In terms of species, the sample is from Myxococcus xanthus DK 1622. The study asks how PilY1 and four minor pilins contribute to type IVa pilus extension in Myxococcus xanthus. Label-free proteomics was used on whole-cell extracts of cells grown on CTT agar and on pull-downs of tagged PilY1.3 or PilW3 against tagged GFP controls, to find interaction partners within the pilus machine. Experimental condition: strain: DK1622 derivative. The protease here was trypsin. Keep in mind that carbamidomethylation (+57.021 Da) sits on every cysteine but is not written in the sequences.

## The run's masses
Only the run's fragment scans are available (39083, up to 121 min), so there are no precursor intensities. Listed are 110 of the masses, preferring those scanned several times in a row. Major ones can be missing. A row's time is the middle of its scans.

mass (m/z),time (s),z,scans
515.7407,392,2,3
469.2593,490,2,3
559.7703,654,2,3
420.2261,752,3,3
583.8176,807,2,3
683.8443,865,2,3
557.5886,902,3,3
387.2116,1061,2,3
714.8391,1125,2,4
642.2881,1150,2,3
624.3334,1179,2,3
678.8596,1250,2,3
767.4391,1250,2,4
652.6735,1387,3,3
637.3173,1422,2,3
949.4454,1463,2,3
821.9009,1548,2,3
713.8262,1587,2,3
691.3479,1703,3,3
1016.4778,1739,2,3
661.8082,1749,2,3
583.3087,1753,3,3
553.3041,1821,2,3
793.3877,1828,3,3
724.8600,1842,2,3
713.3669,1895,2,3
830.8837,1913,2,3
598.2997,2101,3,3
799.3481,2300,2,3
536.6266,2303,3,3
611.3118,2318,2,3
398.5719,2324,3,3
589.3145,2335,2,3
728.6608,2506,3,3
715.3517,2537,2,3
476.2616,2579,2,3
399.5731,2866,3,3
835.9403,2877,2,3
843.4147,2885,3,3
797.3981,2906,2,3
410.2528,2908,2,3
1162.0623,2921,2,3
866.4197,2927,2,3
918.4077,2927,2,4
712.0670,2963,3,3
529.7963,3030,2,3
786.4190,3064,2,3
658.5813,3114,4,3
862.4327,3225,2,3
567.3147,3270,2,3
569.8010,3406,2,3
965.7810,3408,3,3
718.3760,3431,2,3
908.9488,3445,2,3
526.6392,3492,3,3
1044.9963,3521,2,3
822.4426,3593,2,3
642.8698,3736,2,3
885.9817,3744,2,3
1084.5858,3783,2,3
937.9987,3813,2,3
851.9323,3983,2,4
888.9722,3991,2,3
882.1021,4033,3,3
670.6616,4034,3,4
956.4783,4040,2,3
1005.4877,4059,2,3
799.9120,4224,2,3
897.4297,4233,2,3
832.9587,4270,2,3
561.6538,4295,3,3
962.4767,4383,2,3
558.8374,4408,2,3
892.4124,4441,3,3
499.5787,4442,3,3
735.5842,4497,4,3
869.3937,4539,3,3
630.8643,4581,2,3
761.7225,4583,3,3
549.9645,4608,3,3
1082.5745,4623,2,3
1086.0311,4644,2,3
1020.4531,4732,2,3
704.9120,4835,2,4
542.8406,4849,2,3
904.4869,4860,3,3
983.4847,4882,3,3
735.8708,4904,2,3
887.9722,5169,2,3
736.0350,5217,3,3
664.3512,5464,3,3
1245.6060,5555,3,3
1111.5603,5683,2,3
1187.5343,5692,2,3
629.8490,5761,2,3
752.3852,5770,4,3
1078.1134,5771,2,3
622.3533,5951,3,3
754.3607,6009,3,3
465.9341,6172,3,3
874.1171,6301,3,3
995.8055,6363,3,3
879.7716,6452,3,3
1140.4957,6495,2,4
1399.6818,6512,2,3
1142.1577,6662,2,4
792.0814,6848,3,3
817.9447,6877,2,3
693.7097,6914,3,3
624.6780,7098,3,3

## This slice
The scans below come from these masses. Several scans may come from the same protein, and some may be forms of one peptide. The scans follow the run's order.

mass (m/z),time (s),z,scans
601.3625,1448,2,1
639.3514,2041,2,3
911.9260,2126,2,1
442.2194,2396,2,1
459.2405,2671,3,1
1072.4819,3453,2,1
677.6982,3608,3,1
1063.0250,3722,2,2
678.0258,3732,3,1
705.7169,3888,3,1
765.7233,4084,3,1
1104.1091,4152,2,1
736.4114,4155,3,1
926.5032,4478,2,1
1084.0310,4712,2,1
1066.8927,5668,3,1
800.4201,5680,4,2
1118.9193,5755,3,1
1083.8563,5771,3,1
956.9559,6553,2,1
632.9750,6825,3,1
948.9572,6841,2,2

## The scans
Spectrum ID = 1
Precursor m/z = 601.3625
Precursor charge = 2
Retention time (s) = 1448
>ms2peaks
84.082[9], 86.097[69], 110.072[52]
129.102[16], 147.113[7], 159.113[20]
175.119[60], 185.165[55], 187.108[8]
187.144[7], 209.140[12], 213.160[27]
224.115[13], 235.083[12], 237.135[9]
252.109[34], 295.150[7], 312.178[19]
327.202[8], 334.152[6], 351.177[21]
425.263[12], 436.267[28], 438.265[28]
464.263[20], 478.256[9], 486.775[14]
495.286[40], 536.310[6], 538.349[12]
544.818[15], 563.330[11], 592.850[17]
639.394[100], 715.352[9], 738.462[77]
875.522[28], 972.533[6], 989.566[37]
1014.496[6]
Peak assignments: 175.119 = y1 +R; 312.178 = y2 +H; 425.263 = y3 +I; 538.349 = y4 +L; 639.394 = y5 +T; 738.462 = y6 +V; 875.522 = y7 +H; 438.265 = y7^2+; 989.566 = y8 +N; 495.286 = y8^2+; 544.818 = y9^2+ +V; 213.160 = b2 +IV; 327.202 = b3 +N; 464.263 = b4 +H; 563.330 = b5 +V; 295.150 = y2-NH3; 972.533 = y8-NH3; 486.775 = y8-NH3^2+; 536.310 = y9-NH3^2+; 185.165 = a2; 436.267 = a4; 592.850 = prec-NH3^2+; 209.140 = int(HV-CO); 224.115 = int(NH-CO); 237.135 = int(HV); 252.109 = int(NH); 351.177 = int(VNH); 86.097 = imm L/I; 110.072 = imm H
Best match: IVNHVTLIHR - almost certain

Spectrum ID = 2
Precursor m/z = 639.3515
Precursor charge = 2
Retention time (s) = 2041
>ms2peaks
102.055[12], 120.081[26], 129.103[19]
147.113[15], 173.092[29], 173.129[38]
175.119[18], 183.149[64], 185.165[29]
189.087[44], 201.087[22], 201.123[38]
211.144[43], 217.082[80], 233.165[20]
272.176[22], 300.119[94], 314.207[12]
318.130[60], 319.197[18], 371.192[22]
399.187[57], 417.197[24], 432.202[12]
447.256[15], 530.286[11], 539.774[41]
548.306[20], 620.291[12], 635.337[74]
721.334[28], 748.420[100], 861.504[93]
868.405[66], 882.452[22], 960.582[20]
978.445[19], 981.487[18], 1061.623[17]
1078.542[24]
Peak assignments: 147.113 = y1 +K; 319.197 = y3 +TA; 447.256 = y5 +GA; 548.306 = y6 +T; 635.337 = y7 +S; 748.420 = y8 +I; 861.504 = y9 +I; 1061.623 = y11 +TV; 217.082 = b2 +SE; 318.130 = b3 +T; 417.197 = b4 +V; 530.286 = b5 +I; 129.103 = y1-H2O; 201.123 = y2-NH3; 300.119 = b3-H2O; 399.187 = b4-H2O; 189.087 = a2; 173.092 = int(AT); 314.207 = int(TVI); 102.055 = imm E
Best match: SETVIISTGATAK - almost certain

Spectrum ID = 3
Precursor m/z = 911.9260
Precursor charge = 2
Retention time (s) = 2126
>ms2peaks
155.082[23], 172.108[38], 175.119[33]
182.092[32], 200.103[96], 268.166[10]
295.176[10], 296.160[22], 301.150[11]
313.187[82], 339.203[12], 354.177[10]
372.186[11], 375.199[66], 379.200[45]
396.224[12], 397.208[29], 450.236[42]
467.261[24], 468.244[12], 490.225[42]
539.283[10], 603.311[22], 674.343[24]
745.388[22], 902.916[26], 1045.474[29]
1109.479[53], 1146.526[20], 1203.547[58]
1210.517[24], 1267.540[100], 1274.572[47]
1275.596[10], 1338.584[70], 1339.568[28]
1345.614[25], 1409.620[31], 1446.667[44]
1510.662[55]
Peak assignments: 175.119 = y1 +R; 375.199 = y3 +AE; 490.225 = y4 +D; 603.311 = y5 +I; 674.343 = y6 +A; 745.388 = y7 +A; 1109.479 = y10 +GCM(+15.99); 1210.517 = y11 +T; 1267.540 = y12 +G; 1338.584 = y13 +A; 1409.620 = y14 +A; 1510.662 = y15 +T; 200.103 = b2 +QA; 313.187 = b3 +I; 1045.474 = y10-CH4SO; 1146.526 = y11-CH4SO; 1203.547 = y12-CH4SO; 1274.572 = y13-CH4SO; 1345.614 = y14-CH4SO; 1446.667 = y15-CH4SO; 182.092 = b2-H2O; 295.176 = b3-H2O; 296.160 = b3-NH3; 396.224 = b4-H2O; 397.208 = b4-NH3; 467.261 = b5-H2O; 468.244 = b5-NH3; 539.283 = b6-NH3; 172.108 = a2; 902.916 = prec-H2O^2+; 301.150 = int(TAAG)
Best match: QAITAAGTGCM(+15.99)AAIDAER - almost certain

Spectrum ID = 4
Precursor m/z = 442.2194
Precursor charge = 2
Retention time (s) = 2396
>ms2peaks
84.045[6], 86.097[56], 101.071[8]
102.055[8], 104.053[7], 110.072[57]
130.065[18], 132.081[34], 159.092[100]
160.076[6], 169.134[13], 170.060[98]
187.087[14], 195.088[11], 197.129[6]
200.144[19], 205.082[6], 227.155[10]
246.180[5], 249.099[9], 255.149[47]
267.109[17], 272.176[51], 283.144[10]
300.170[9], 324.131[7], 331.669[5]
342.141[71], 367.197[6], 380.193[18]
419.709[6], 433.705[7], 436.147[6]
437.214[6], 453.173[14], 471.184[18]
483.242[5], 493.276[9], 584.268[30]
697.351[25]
Peak assignments: 205.082 = y2 +GE; 342.141 = y3 +H; 471.184 = y4 +E; 584.268 = y5 +I; 697.351 = y6 +L; 300.170 = b2 +WL; 324.131 = y3-H2O; 453.173 = y4-H2O; 272.176 = a2; 433.705 = prec-NH3^2+; 195.088 = int(HG); 249.099 = int(EH-H2O); 267.109 = int(EH); 380.193 = int(IEH); 437.214 = int(IEHG); 493.276 = int(LIEH); 84.045 = imm E-H2O; 86.097 = imm L/I; 102.055 = imm E; 110.072 = imm H; 159.092 = imm W
Best match: WLIEHGE - almost certain

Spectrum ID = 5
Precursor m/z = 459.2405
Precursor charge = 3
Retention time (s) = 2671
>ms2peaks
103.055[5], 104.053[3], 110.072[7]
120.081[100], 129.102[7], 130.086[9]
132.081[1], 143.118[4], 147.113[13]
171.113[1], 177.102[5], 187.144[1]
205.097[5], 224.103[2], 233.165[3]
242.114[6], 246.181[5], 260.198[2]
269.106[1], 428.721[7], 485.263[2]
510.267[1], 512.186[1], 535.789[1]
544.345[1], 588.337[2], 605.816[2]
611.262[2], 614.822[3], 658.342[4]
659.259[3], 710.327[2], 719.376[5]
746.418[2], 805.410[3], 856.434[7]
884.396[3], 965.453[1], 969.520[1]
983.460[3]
Peak assignments: 147.113 = y1 +K; 246.181 = y2 +V; 588.337 = y5 +ENV; 719.376 = y6 +M; 856.434 = y7 +H; 428.721 = y7^2+; 969.520 = y8 +I; 485.263 = y8^2+; 535.789 = y9^2+ +T; 614.822 = y11^2+ +GT; 205.097 = b2 +FG; 129.102 = y1-H2O; 130.086 = y1-NH3; 605.816 = y11-H2O^2+; 177.102 = a2; 269.106 = int(HM); 104.053 = imm M; 110.072 = imm H; 120.081 = imm F
Best match: FGTTIHMENVVK - almost certain

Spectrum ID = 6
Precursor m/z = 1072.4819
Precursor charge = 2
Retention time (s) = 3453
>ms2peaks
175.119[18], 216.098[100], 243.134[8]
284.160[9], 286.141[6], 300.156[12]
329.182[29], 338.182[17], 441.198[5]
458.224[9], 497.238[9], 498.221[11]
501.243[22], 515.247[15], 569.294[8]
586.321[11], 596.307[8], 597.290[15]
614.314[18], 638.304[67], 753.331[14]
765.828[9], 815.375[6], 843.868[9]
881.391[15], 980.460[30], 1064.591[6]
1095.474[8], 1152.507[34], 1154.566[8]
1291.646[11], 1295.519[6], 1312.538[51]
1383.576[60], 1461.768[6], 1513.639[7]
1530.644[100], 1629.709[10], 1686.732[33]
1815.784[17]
Peak assignments: 175.119 = y1 +R; 338.182 = y2 +Y; 501.243 = y3 +Y; 638.304 = y4 +H; 753.331 = y5 +D; 881.391 = y6 +Q; 980.460 = y7 +V; 1152.507 = y9 +GD; 1312.538 = y10 +C; 1383.576 = y11 +A; 1530.644 = y12 +F; 765.828 = y12^2+; 1629.709 = y13 +V; 1686.732 = y14 +G; 843.868 = y14^2+; 1815.784 = y15 +E; 216.098 = b2 +TN; 329.182 = b3 +I; 458.224 = b4 +E; 515.247 = b5 +G; 614.314 = b6 +V; 1295.519 = y10-NH3; 441.198 = b4-NH3; 497.238 = b5-H2O; 498.221 = b5-NH3; 596.307 = b6-H2O; 597.290 = b6-NH3; 586.321 = a6; 243.134 = int(IE); 286.141 = int(EGV); 300.156 = int(IEG)
Best match: TNIEGVFACGDVQDHYYR - almost certain

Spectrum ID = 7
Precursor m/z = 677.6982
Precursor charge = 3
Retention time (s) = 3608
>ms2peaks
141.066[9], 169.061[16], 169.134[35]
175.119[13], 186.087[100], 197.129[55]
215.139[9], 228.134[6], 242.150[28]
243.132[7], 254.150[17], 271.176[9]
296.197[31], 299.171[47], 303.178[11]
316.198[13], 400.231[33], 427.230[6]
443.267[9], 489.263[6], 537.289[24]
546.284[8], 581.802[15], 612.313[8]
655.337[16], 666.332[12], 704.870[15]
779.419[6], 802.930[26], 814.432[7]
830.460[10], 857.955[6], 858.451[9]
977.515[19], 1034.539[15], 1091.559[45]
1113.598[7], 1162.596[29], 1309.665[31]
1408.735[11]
Peak assignments: 175.119 = y1 +R; 303.178 = y2 +Q; 400.231 = y3 +P; 537.289 = y4 +H; 666.332 = y5 +E; 779.419 = y6 +L; 977.515 = y8 +PT; 489.263 = y8^2+; 1034.539 = y9 +G; 1091.559 = y10 +G; 546.284 = y10^2+; 1162.596 = y11 +A; 581.802 = y11^2+; 1309.665 = y12 +F; 655.337 = y12^2+; 1408.735 = y13 +V; 704.870 = y13^2+; 802.930 = y15^2+ +PV; 186.087 = b2 +AN; 299.171 = b3 +L; 427.230 = b4 +Q; 857.955 = y16-H2O^2+; 858.451 = y16-NH3^2+; 169.061 = b2-NH3; 271.176 = a3; 169.134 = int(PV-CO); 197.129 = int(PV); 215.139 = int(TL); 228.134 = int(NL); 242.150 = int(LQ); 243.132 = int(LE); 296.197 = int(PVV); 443.267 = int(PVVF)
Best match: ANLQPVVFAGGPTLEHPQR - almost certain

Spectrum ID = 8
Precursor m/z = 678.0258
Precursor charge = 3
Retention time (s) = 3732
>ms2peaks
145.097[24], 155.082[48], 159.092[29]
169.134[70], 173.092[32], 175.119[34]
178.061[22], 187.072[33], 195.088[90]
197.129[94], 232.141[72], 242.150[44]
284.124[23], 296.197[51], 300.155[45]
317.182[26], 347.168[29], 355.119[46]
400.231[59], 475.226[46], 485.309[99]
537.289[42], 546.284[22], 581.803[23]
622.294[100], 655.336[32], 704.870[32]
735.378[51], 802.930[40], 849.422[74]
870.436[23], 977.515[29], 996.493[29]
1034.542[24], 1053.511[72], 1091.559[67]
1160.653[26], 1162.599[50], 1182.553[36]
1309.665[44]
Relative to scan 7, this peptide measures about 0.98 Da heavier. Recurring here: scan 7's y10, y10^2+, y11, y11^2+, y12, y12^2+, y13^2+ and y15^2+. Shifted by that mass: scan 7's b2 to 187.072, b3 to 300.155.
Peak assignments: 175.119 = y1 +R; 400.231 = y3 +PQ; 537.289 = y4 +H; 977.515 = y8; 1034.542 = y9 +G; 1091.559 = y10 +G; 546.284 = y10^2+; 1162.599 = y11 +A; 581.803 = y11^2+; 1309.665 = y12 +F; 655.336 = y12^2+; 704.870 = y13^2+ +V; 802.930 = y15^2+ +PV; 187.072 = b2 +AN(+0.98); 300.155 = b3 +L; 296.197 = int(PVV)
Best match: AN(+0.98)LQPVVFAGGPTLEHPQR - almost certain

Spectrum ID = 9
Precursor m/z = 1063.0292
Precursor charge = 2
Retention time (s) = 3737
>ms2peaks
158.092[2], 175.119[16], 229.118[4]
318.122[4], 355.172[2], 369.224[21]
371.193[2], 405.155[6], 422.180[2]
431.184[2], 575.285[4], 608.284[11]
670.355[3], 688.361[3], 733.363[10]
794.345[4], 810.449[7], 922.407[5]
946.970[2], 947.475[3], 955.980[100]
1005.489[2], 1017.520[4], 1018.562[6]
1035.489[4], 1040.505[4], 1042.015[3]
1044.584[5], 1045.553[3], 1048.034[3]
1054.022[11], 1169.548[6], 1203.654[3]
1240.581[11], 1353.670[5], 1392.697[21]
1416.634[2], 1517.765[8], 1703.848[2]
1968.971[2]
Peak assignments: 175.119 = y1 +R; 422.180 = y3 +SC; 608.284 = y5 +SV; 794.345 = y7 +GE; 922.407 = y8 +Q; 1035.489 = y9 +I; 1392.697 = y12 +PFL; 955.980 = y16^2+; 733.363 = b6; 1203.654 = b10; 1517.765 = b13 +QGE; 158.092 = y1-NH3; 318.122 = y2-NH3; 405.155 = y3-NH3; 946.970 = y16-H2O^2+; 947.475 = y16-NH3^2+; 1054.022 = prec-H2O^2+
Best match: VDFSQRPFLIQGESVSCR - highly likely
Another precursor seems to contribute: VEVSEDLLAEDDGPSTVPPR (2+, m/z 1063.02): 229.118 = b2; 369.224 = y3; 810.449 = y8; 1040.505 = y10; 1169.548 = y11; 1240.581 = y12; 1353.670 = y13

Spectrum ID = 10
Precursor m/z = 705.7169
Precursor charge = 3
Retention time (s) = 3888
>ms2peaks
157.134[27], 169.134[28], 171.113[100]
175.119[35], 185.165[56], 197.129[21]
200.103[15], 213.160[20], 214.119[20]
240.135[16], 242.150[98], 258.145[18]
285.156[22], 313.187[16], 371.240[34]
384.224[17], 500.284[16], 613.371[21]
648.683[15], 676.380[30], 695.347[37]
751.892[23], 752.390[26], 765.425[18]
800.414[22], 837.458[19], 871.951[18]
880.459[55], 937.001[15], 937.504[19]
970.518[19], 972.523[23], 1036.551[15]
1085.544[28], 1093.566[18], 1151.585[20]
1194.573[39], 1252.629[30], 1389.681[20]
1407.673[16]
Peak assignments: 175.119 = y1 +R; 371.240 = y3 +PV; 500.284 = y4 +E; 613.371 = y5 +L; 837.458 = y7 +SH; 1036.551 = y9 +AQ; 1151.585 = y10 +D; 1252.629 = y11 +T; 1389.681 = y12 +H; 695.347 = y12^2+; 751.892 = y13^2+ +L; 880.459 = y16^2+ +GSI; 937.001 = y17^2+ +I; 972.523 = y18^2+ +A; 648.683 = y18^3+; 171.113 = b2 +GI; 242.150 = b3 +A; 970.518 = b19^2+; 871.951 = y16-NH3^2+; 169.134 = int(PV-CO); 197.129 = int(PV); 200.103 = int(AQ); 240.135 = int(IGS-H2O); 258.145 = int(IGS); 752.390 = y13^2+ M+1; 937.504 = y17^2+ M+1
Best match: GIAIGSILHTDAQSHLEPVR as its M+1 isotope - almost certain

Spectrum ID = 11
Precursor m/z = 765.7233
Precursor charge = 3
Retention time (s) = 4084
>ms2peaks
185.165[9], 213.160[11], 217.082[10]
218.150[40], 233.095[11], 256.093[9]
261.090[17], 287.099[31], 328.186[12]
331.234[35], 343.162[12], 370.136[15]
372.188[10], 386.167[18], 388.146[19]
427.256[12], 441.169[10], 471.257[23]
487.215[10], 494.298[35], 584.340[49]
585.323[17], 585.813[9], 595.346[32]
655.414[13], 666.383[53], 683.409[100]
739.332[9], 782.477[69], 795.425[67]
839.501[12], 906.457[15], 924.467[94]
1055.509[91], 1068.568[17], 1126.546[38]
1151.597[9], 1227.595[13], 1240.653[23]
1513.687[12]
Peak assignments: 218.150 = y2 +AK; 331.234 = y3 +L; 494.298 = y4 +Y; 595.346 = y5 +T; 666.383 = y6 +A; 795.425 = y7 +E; 924.467 = y8 +E; 1055.509 = y9 +M; 1126.546 = y10 +A; 1227.595 = y11 +T; 1513.687 = y15; 372.188 = b3 +KQD; 471.257 = b4 +V; 584.340 = b5 +L; 683.409 = b6 +V; 782.477 = b7 +V; 839.501 = b8 +G; 1068.568 = b11 +GGD; 1240.653 = b13 +TA; 906.457 = y8-H2O; 1151.597 = b12-H2O; 655.414 = a6; 185.165 = int(VL-CO); 213.160 = int(VL); 217.082 = int(DT); 233.095 = int(ME-CO); 261.090 = int(ME); 287.099 = int(GGGD); 328.186 = int(DVL); 343.162 = int(QDV); 427.256 = int(DVLV)
Best match: KQDVLVVGGGDTAMEEATYLAK - almost certain

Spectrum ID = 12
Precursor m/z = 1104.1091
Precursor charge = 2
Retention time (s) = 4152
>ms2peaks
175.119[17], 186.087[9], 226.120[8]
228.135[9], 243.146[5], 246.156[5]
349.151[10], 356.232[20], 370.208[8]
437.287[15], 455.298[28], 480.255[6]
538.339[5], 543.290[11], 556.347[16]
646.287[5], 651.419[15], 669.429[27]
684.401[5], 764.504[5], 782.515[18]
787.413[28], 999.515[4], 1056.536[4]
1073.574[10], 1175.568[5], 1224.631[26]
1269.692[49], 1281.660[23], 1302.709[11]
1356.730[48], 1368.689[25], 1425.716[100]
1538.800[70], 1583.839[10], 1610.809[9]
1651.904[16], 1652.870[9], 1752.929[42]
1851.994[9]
Peak assignments: 175.119 = y1 +R; 246.156 = y2 +A; 480.255 = y4 +YA; 1224.631 = y12; 1281.660 = y13 +G; 1368.689 = y14 +S; 1425.716 = y15 +G; 1538.800 = y16 +I; 1752.929 = y18 +TI; 1851.994 = y19 +V; 228.135 = b2 +IN; 356.232 = b3 +K; 455.298 = b4 +V; 556.347 = b5 +T; 669.429 = b6 +I; 782.515 = b7 +I; 437.287 = b4-H2O; 538.339 = b5-H2O; 651.419 = b6-H2O; 764.504 = b7-H2O; 226.120 = int(GPA); 243.146 = int(NK)
Best match: INKVTIIGSGPAGYTAAIYAAR - almost certain

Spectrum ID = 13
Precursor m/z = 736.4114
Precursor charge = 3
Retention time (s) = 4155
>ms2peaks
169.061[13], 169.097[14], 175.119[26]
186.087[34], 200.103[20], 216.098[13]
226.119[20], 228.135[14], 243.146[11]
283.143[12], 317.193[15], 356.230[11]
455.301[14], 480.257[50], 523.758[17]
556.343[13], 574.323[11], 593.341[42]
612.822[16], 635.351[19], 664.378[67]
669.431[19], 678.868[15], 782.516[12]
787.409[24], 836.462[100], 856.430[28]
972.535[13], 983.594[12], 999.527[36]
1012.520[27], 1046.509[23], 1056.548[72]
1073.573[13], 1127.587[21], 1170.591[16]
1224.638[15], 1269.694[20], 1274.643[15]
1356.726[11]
The same neutral mass as scan 12, in a different charge state and at about the same time. Shared peaks include that scan's b3, b4, b5, b6, b7, y1, y4 and y12.
Peak assignments: 175.119 = y1 +R; 317.193 = y3 +AA; 480.257 = y4 +Y; 593.341 = y5 +I; 664.378 = y6 +A; 836.462 = y8 +TA; 999.527 = y9 +Y; 1056.548 = y10 +G; 1127.587 = y11 +A; 1224.638 = y12 +P; 612.822 = y12^2+; 228.135 = b2 +IN; 356.230 = b3 +K; 455.301 = b4 +V; 556.343 = b5 +T; 669.431 = b6 +I; 782.516 = b7 +I; 983.594 = b10 +GSG; 972.535 = b20-H2O^2+; 169.097 = int(PA); 226.119 = int(GPA); 243.146 = int(NK)
Best match: INKVTIIGSGPAGYTAAIYAAR - almost certain

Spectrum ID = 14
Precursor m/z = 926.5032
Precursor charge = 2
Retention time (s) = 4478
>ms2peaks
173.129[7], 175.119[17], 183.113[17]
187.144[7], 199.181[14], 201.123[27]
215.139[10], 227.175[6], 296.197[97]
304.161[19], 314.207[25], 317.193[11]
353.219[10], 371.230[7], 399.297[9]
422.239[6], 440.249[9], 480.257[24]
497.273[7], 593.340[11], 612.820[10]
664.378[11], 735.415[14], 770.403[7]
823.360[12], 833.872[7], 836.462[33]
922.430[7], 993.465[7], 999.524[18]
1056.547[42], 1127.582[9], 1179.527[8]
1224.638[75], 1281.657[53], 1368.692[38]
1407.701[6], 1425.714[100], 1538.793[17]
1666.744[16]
Against scan 12, the neutral mass is about 355.21 Da lighter. The peaks in common include scan 12's y1, y4, y12, y13, y14, y15 and y16.
Peak assignments: 175.119 = y1 +R; 317.193 = y3 +AA; 480.257 = y4 +Y; 593.340 = y5 +I; 664.378 = y6 +A; 735.415 = y7 +A; 836.462 = y8 +T; 999.524 = y9 +Y; 1056.547 = y10 +G; 1127.582 = y11 +A; 1224.638 = y12 +P; 612.820 = y12^2+; 1281.657 = y13 +G; 1368.692 = y14 +S; 1425.714 = y15 +G; 1538.793 = y16 +I; 201.123 = b2 +VT; 314.207 = b3 +I; 1407.701 = y15-H2O; 183.113 = b2-H2O; 296.197 = b3-H2O; 173.129 = a2; 187.144 = int(TI-CO); 199.181 = int(II-CO); 215.139 = int(TI); 227.175 = int(II); 371.230 = int(IIGS)
Best match: VTIIGSGPAGYTAAIYAAR - almost certain
Another precursor seems to contribute: QQIEGGTSVLVPMGTTGEAVTMTADER (3+, m/z 926.78): 304.161 = y2; 823.360 = y7; 922.430 = y8; 993.465 = y9; 1179.527 = y11; 1666.744 = y16

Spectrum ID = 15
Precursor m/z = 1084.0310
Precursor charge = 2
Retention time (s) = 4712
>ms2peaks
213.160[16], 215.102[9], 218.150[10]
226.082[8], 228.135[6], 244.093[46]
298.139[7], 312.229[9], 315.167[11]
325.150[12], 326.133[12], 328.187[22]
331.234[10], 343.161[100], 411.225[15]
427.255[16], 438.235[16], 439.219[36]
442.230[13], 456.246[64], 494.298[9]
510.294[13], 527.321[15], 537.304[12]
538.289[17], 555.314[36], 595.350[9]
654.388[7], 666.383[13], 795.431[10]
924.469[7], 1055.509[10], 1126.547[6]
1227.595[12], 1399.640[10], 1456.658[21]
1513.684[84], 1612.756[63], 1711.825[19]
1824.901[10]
Relative to scan 11, this peptide measures about 128.10 Da lighter. Recurring here: that scan's y5, y6, y7, y8, y9, y10, y11 and y15. Moved by the same mass: scan 11's b3 to 244.093 (b2 here), b4 to 343.161 (b3 here), b5 to 456.246 (b4 here), b6 to 555.314 (b5 here), b7 to 654.388 (b6 here).
Peak assignments: 218.150 = y2 +AK; 331.234 = y3 +L; 494.298 = y4 +Y; 595.350 = y5 +T; 666.383 = y6 +A; 795.431 = y7 +E; 924.469 = y8 +E; 1055.509 = y9 +M; 1126.547 = y10 +A; 1227.595 = y11 +T; 1399.640 = y13 +GD; 1456.658 = y14 +G; 1513.684 = y15 +G; 1612.756 = y16 +V; 1711.825 = y17 +V; 1824.901 = y18 +L; 244.093 = b2 +QD; 343.161 = b3 +V; 456.246 = b4 +L; 555.314 = b5 +V; 654.388 = b6 +V; 226.082 = b2-H2O; 325.150 = b3-H2O; 326.133 = b3-NH3; 438.235 = b4-H2O; 439.219 = b4-NH3; 537.304 = b5-H2O; 538.289 = b5-NH3; 315.167 = a3; 527.321 = a5; 213.160 = int(VL); 215.102 = int(DV); 312.229 = int(VLV); 328.187 = int(DVL); 427.255 = int(DVLV)
Best match: QDVLVVGGGDTAMEEATYLAK - almost certain

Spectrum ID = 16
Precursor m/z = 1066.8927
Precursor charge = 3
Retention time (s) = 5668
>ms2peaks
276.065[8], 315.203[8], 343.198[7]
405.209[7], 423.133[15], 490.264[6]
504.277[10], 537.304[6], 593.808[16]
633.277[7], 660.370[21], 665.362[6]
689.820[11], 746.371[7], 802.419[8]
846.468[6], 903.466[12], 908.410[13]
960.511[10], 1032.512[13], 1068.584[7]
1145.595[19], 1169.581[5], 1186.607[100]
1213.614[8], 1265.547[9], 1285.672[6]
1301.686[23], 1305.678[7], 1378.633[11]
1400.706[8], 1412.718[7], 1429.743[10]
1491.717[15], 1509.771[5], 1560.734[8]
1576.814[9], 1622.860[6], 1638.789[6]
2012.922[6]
Peak assignments: 537.304 = y5; 665.362 = y6 +Q; 802.419 = y7 +H; 903.466 = y8 +T; 1032.512 = y9 +E; 1145.595 = y10 +L; 1301.686 = y12 +GV; 1429.743 = y13 +Q; 1576.814 = y14 +F; 1213.614 = y22^2+; 1305.678 = y24^2+ +AI; 343.198 = b4; 490.264 = b5 +F; 660.370 = b7 +VA; 1068.584 = b11; 1509.771 = b15; 1622.860 = b16 +L; 1412.718 = y13-NH3; 315.203 = a4
Best match: ATGLFVAIGHTPNTELFQGVLETHQGGYLK - almost certain
Another precursor seems to contribute: EIDGQVHEPMELLFCDVPENSVGVVTER (3+, m/z 1066.84): 405.209 = y3; 504.277 = y4; 846.468 = y8; 908.410 = b8; 960.511 = y9; 1186.607 = y11; 1265.547 = b11; 1285.672 = y12; 1378.633 = b12; 1400.706 = y13; 1491.717 = b13; 1560.734 = y14; 1638.789 = b14; 2012.922 = b17

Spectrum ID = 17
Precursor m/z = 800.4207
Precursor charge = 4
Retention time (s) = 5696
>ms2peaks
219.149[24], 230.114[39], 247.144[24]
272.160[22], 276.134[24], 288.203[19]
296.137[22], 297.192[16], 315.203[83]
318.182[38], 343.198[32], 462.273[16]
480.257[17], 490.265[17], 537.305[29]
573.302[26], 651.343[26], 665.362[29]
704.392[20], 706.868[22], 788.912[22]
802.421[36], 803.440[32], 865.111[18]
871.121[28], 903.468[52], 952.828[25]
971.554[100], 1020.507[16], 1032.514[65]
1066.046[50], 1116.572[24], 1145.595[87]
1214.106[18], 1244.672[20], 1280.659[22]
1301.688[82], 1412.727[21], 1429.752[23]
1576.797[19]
Same neutral mass as scan 16, at another charge and at about the same time. Shared peaks include that scan's y5, y6, y7, y8, y9, y10, y12 and y13.
Peak assignments: 537.305 = y5; 665.362 = y6 +Q; 802.421 = y7 +H; 903.468 = y8 +T; 1032.514 = y9 +E; 1145.595 = y10 +L; 573.302 = y10^2+; 1244.672 = y11 +V; 1301.688 = y12 +G; 651.343 = y12^2+; 1429.752 = y13 +Q; 788.912 = y14^2+ +F; 1066.046 = y19^2+; 1116.572 = y20^2+ +T; 952.828 = y26^3+; 230.114 = b3 +ATG; 343.198 = b4 +L; 490.265 = b5 +F; 462.273 = y4-H2O; 1412.727 = y13-NH3; 706.868 = y13-NH3^2+; 315.203 = a4; 219.149 = int(FV-CO); 247.144 = int(FV); 272.160 = int(TGL); 276.134 = int(FQ); 296.137 = int(GHT); 318.182 = int(GLF)
Best match: ATGLFVAIGHTPNTELFQGVLETHQGGYLK - almost certain

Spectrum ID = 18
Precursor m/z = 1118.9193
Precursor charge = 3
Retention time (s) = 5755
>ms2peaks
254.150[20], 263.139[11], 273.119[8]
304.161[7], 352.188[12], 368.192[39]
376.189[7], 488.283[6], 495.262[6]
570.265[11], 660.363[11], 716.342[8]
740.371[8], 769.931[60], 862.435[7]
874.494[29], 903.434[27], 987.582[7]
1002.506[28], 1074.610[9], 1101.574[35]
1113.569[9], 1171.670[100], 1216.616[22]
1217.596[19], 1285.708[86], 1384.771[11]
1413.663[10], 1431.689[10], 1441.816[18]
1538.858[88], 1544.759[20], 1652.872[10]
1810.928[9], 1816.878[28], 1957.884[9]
Peak assignments: 488.283 = y4; 660.363 = y6 +TA; 874.494 = y8 +TI; 987.582 = y9 +L; 1074.610 = y10 +S; 1171.670 = y11 +P; 1285.708 = y12 +N; 1384.771 = y13 +V; 1441.816 = y14 +G; 1538.858 = y15 +P; 769.931 = y15^2+; 1652.872 = y16 +N; 304.161 = b3 +VFG; 570.265 = b5 +HE; 740.371 = b7 +GL; 903.434 = b8 +Y; 1002.506 = b9 +V; 1101.574 = b10 +V; 1216.616 = b11 +D; 1431.689 = b14 +GSA; 716.342 = b14^2+; 1544.759 = b15 +I; 1816.878 = b18 +SAN; 1413.663 = b14-H2O; 254.150 = int(PGV); 263.139 = int(YV); 273.119 = int(SAN); 368.192 = int(NPGV)
Best match: VFGHEGLYVVDGSAISANPGVNPSLTITALAER - almost certain

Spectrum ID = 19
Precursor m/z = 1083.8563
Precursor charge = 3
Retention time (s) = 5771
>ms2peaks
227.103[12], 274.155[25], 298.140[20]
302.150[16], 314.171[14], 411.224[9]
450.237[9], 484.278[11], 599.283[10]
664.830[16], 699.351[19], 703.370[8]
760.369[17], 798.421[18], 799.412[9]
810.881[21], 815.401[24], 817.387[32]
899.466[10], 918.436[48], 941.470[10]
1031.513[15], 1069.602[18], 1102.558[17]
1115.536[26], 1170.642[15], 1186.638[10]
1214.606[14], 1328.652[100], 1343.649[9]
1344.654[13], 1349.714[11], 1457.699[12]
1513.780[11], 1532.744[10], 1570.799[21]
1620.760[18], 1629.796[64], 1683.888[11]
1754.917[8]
Peak assignments: 760.369 = y6; 817.387 = y7 +G; 918.436 = y8 +T; 1031.513 = y9 +I; 1102.558 = y10 +A; 1328.652 = y12 +PE; 664.830 = y12^2+; 1532.744 = y14 +GF; 1629.796 = y15 +P; 815.401 = y15^2+; 699.351 = b7; 798.421 = b8 +V; 899.466 = b9 +T; 1115.536 = b11 +TD; 1214.606 = b12 +V; 1343.649 = b13 +E; 1457.699 = b14 +N; 1620.760 = b15 +Y; 227.103 = int(PE); 298.140 = int(PEA); 302.150 = int(PGF); 314.171 = int(EAI); 411.224 = int(PEAI); 599.283 = int(PGFPEA); 1344.654 = b13 M+1
Best match: VPGGQLM(+15.99)VTTDVENYPGFPEAITGPELMDR - highly likely

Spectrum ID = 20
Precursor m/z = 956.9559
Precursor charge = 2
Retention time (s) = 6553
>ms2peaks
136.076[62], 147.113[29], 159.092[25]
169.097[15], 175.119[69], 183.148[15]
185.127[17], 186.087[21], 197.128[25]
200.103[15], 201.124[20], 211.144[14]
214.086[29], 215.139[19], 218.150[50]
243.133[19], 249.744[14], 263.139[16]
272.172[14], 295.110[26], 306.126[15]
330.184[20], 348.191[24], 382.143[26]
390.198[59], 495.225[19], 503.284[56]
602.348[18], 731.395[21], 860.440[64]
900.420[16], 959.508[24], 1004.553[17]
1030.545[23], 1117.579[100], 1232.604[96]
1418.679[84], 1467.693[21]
Peak assignments: 147.113 = y1 +K; 218.150 = y2 +A; 390.198 = y4 +GD; 503.284 = y5 +L; 602.348 = y6 +V; 731.395 = y7 +E; 860.440 = y8 +E; 959.508 = y9 +V; 1030.545 = y10 +A; 1117.579 = y11 +S; 1232.604 = y12 +D; 1418.679 = y13 +W; 900.420 = y16^2+ +SFM(+15.99); 201.124 = b2 +IS; 348.191 = b3 +F; 495.225 = b4 +M(+15.99); 330.184 = b3-H2O; 295.110 = int(FM(+15.99)); 382.143 = int(SFM(+15.99)); 159.092 = imm W
Best match: ISFM(+15.99)WDSAVEEVLGDAK - almost certain

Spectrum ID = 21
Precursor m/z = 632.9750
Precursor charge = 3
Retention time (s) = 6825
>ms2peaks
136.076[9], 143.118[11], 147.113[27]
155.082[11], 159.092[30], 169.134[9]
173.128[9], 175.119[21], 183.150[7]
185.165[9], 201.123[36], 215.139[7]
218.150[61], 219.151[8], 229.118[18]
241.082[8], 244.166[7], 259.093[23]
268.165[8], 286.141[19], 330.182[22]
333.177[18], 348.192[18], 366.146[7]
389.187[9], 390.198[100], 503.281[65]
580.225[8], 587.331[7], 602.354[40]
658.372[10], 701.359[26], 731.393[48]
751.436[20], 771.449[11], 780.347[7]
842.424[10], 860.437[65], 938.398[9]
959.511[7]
Compared with scan 20, the neutral mass is about 15.99 Da lighter. Recurring here: that scan's y1, y2, y4, y5, y6, y7, y8 and y9.
Peak assignments: 147.113 = y1 +K; 218.150 = y2 +A; 333.177 = y3 +D; 390.198 = y4 +G; 503.281 = y5 +L; 602.354 = y6 +V; 731.393 = y7 +E; 860.437 = y8 +E; 959.511 = y9 +V; 201.123 = b2 +IS; 348.192 = b3 +F; 842.424 = y8-H2O; 330.182 = b3-H2O; 173.128 = a2; 229.118 = int(VE); 241.082 = int(EE-H2O); 259.093 = int(EE); 286.141 = int(LGD); 366.146 = int(SFM); 580.225 = int(FMWD); 159.092 = imm W
Best match: ISFMWDSAVEEVLGDAK - almost certain

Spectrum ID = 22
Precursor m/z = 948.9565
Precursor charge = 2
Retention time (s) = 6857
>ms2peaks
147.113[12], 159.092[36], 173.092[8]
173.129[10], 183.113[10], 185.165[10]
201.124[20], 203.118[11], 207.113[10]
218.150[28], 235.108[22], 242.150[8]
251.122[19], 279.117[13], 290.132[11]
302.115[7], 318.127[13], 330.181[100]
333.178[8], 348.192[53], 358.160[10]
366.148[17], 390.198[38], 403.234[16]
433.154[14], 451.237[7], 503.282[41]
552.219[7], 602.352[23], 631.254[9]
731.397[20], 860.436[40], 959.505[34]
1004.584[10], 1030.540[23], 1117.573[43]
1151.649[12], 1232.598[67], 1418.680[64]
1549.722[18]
Same neutral mass as scan 21, at another charge. Recurring here: that scan's y2, y3, y4, y5, y6, y7, y8 and y9.
Peak assignments: 147.113 = y1 +K; 218.150 = y2 +A; 333.178 = y3 +D; 390.198 = y4 +G; 503.282 = y5 +L; 602.352 = y6 +V; 731.397 = y7 +E; 860.436 = y8 +E; 959.505 = y9 +V; 1030.540 = y10 +A; 1117.573 = y11 +S; 1232.598 = y12 +D; 1418.680 = y13 +W; 1549.722 = y14 +M; 201.124 = b2 +IS; 348.192 = b3 +F; 183.113 = b2-H2O; 330.181 = b3-H2O; 173.129 = a2; 207.113 = int(SF-CO); 235.108 = int(SF); 251.122 = int(FM-CO); 279.117 = int(FM); 290.132 = int(MW-CO); 302.115 = int(WD); 318.127 = int(MW); 358.160 = int(VEE); 366.148 = int(SFM); 433.154 = int(MWD); 159.092 = imm W
Best match: ISFMWDSAVEEVLGDAK - almost certain

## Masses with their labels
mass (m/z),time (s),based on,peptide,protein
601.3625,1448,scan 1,IVNHVTLIHR,trxB
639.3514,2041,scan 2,SETVIISTGATAK,trxB
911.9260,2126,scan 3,QAITAAGTGCM(+15.99)AAIDAER,trxB
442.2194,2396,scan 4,WLIEHGE,trxB
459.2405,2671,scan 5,FGTTIHMENVVK,trxB
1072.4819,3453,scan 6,TNIEGVFACGDVQDHYYR,trxB
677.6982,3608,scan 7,ANLQPVVFAGGPTLEHPQR,trxB
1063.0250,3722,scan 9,VDFSQRPFLIQGESVSCR,trxB
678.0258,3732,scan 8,AN(+0.98)LQPVVFAGGPTLEHPQR,trxB
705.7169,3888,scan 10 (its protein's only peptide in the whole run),GIAIGSILHTDAQSHLEPVR as its M+1 isotope,Cholesterol oxidase (Q1D205) (rests on one peptide)
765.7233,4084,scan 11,KQDVLVVGGGDTAMEEATYLAK,trxB
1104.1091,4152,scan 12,INKVTIIGSGPAGYTAAIYAAR,trxB
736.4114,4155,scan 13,INKVTIIGSGPAGYTAAIYAAR,trxB
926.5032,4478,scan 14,VTIIGSGPAGYTAAIYAAR,trxB
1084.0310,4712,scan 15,QDVLVVGGGDTAMEEATYLAK,trxB
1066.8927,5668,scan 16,ATGLFVAIGHTPNTELFQGVLETHQGGYLK,trxB
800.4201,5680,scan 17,ATGLFVAIGHTPNTELFQGVLETHQGGYLK,trxB
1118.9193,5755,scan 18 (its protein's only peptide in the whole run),VFGHEGLYVVDGSAISANPGVNPSLTITALAER,Cholesterol oxidase (Q1D205) (rests on one peptide)
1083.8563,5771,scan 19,VPGGQLM(+15.99)VTTDVENYPGFPEAITGPELMDR,trxB
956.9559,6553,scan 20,ISFM(+15.99)WDSAVEEVLGDAK,trxB
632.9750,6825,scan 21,ISFMWDSAVEEVLGDAK,trxB
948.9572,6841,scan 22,ISFMWDSAVEEVLGDAK,trxB

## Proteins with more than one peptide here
- Scans 1, 2, 3, 4, 5, 6, 7, 8, 9, 11, 12, 13, 14, 15, 16, 17, 19, 20, 21 and 22: 15 peptides of Thioredoxin reductase (trxB, Q1DAY1). These scans cover residues 6-76, 84-126, 154-185, 205-221, 241-270 and 278-320 of its 320 residues.
- Scans 10 and 18: 2 peptides of Cholesterol oxidase (MXAN_5165, Q1D205). These scans cover residues 314-333 and 478-510 of its 540 residues.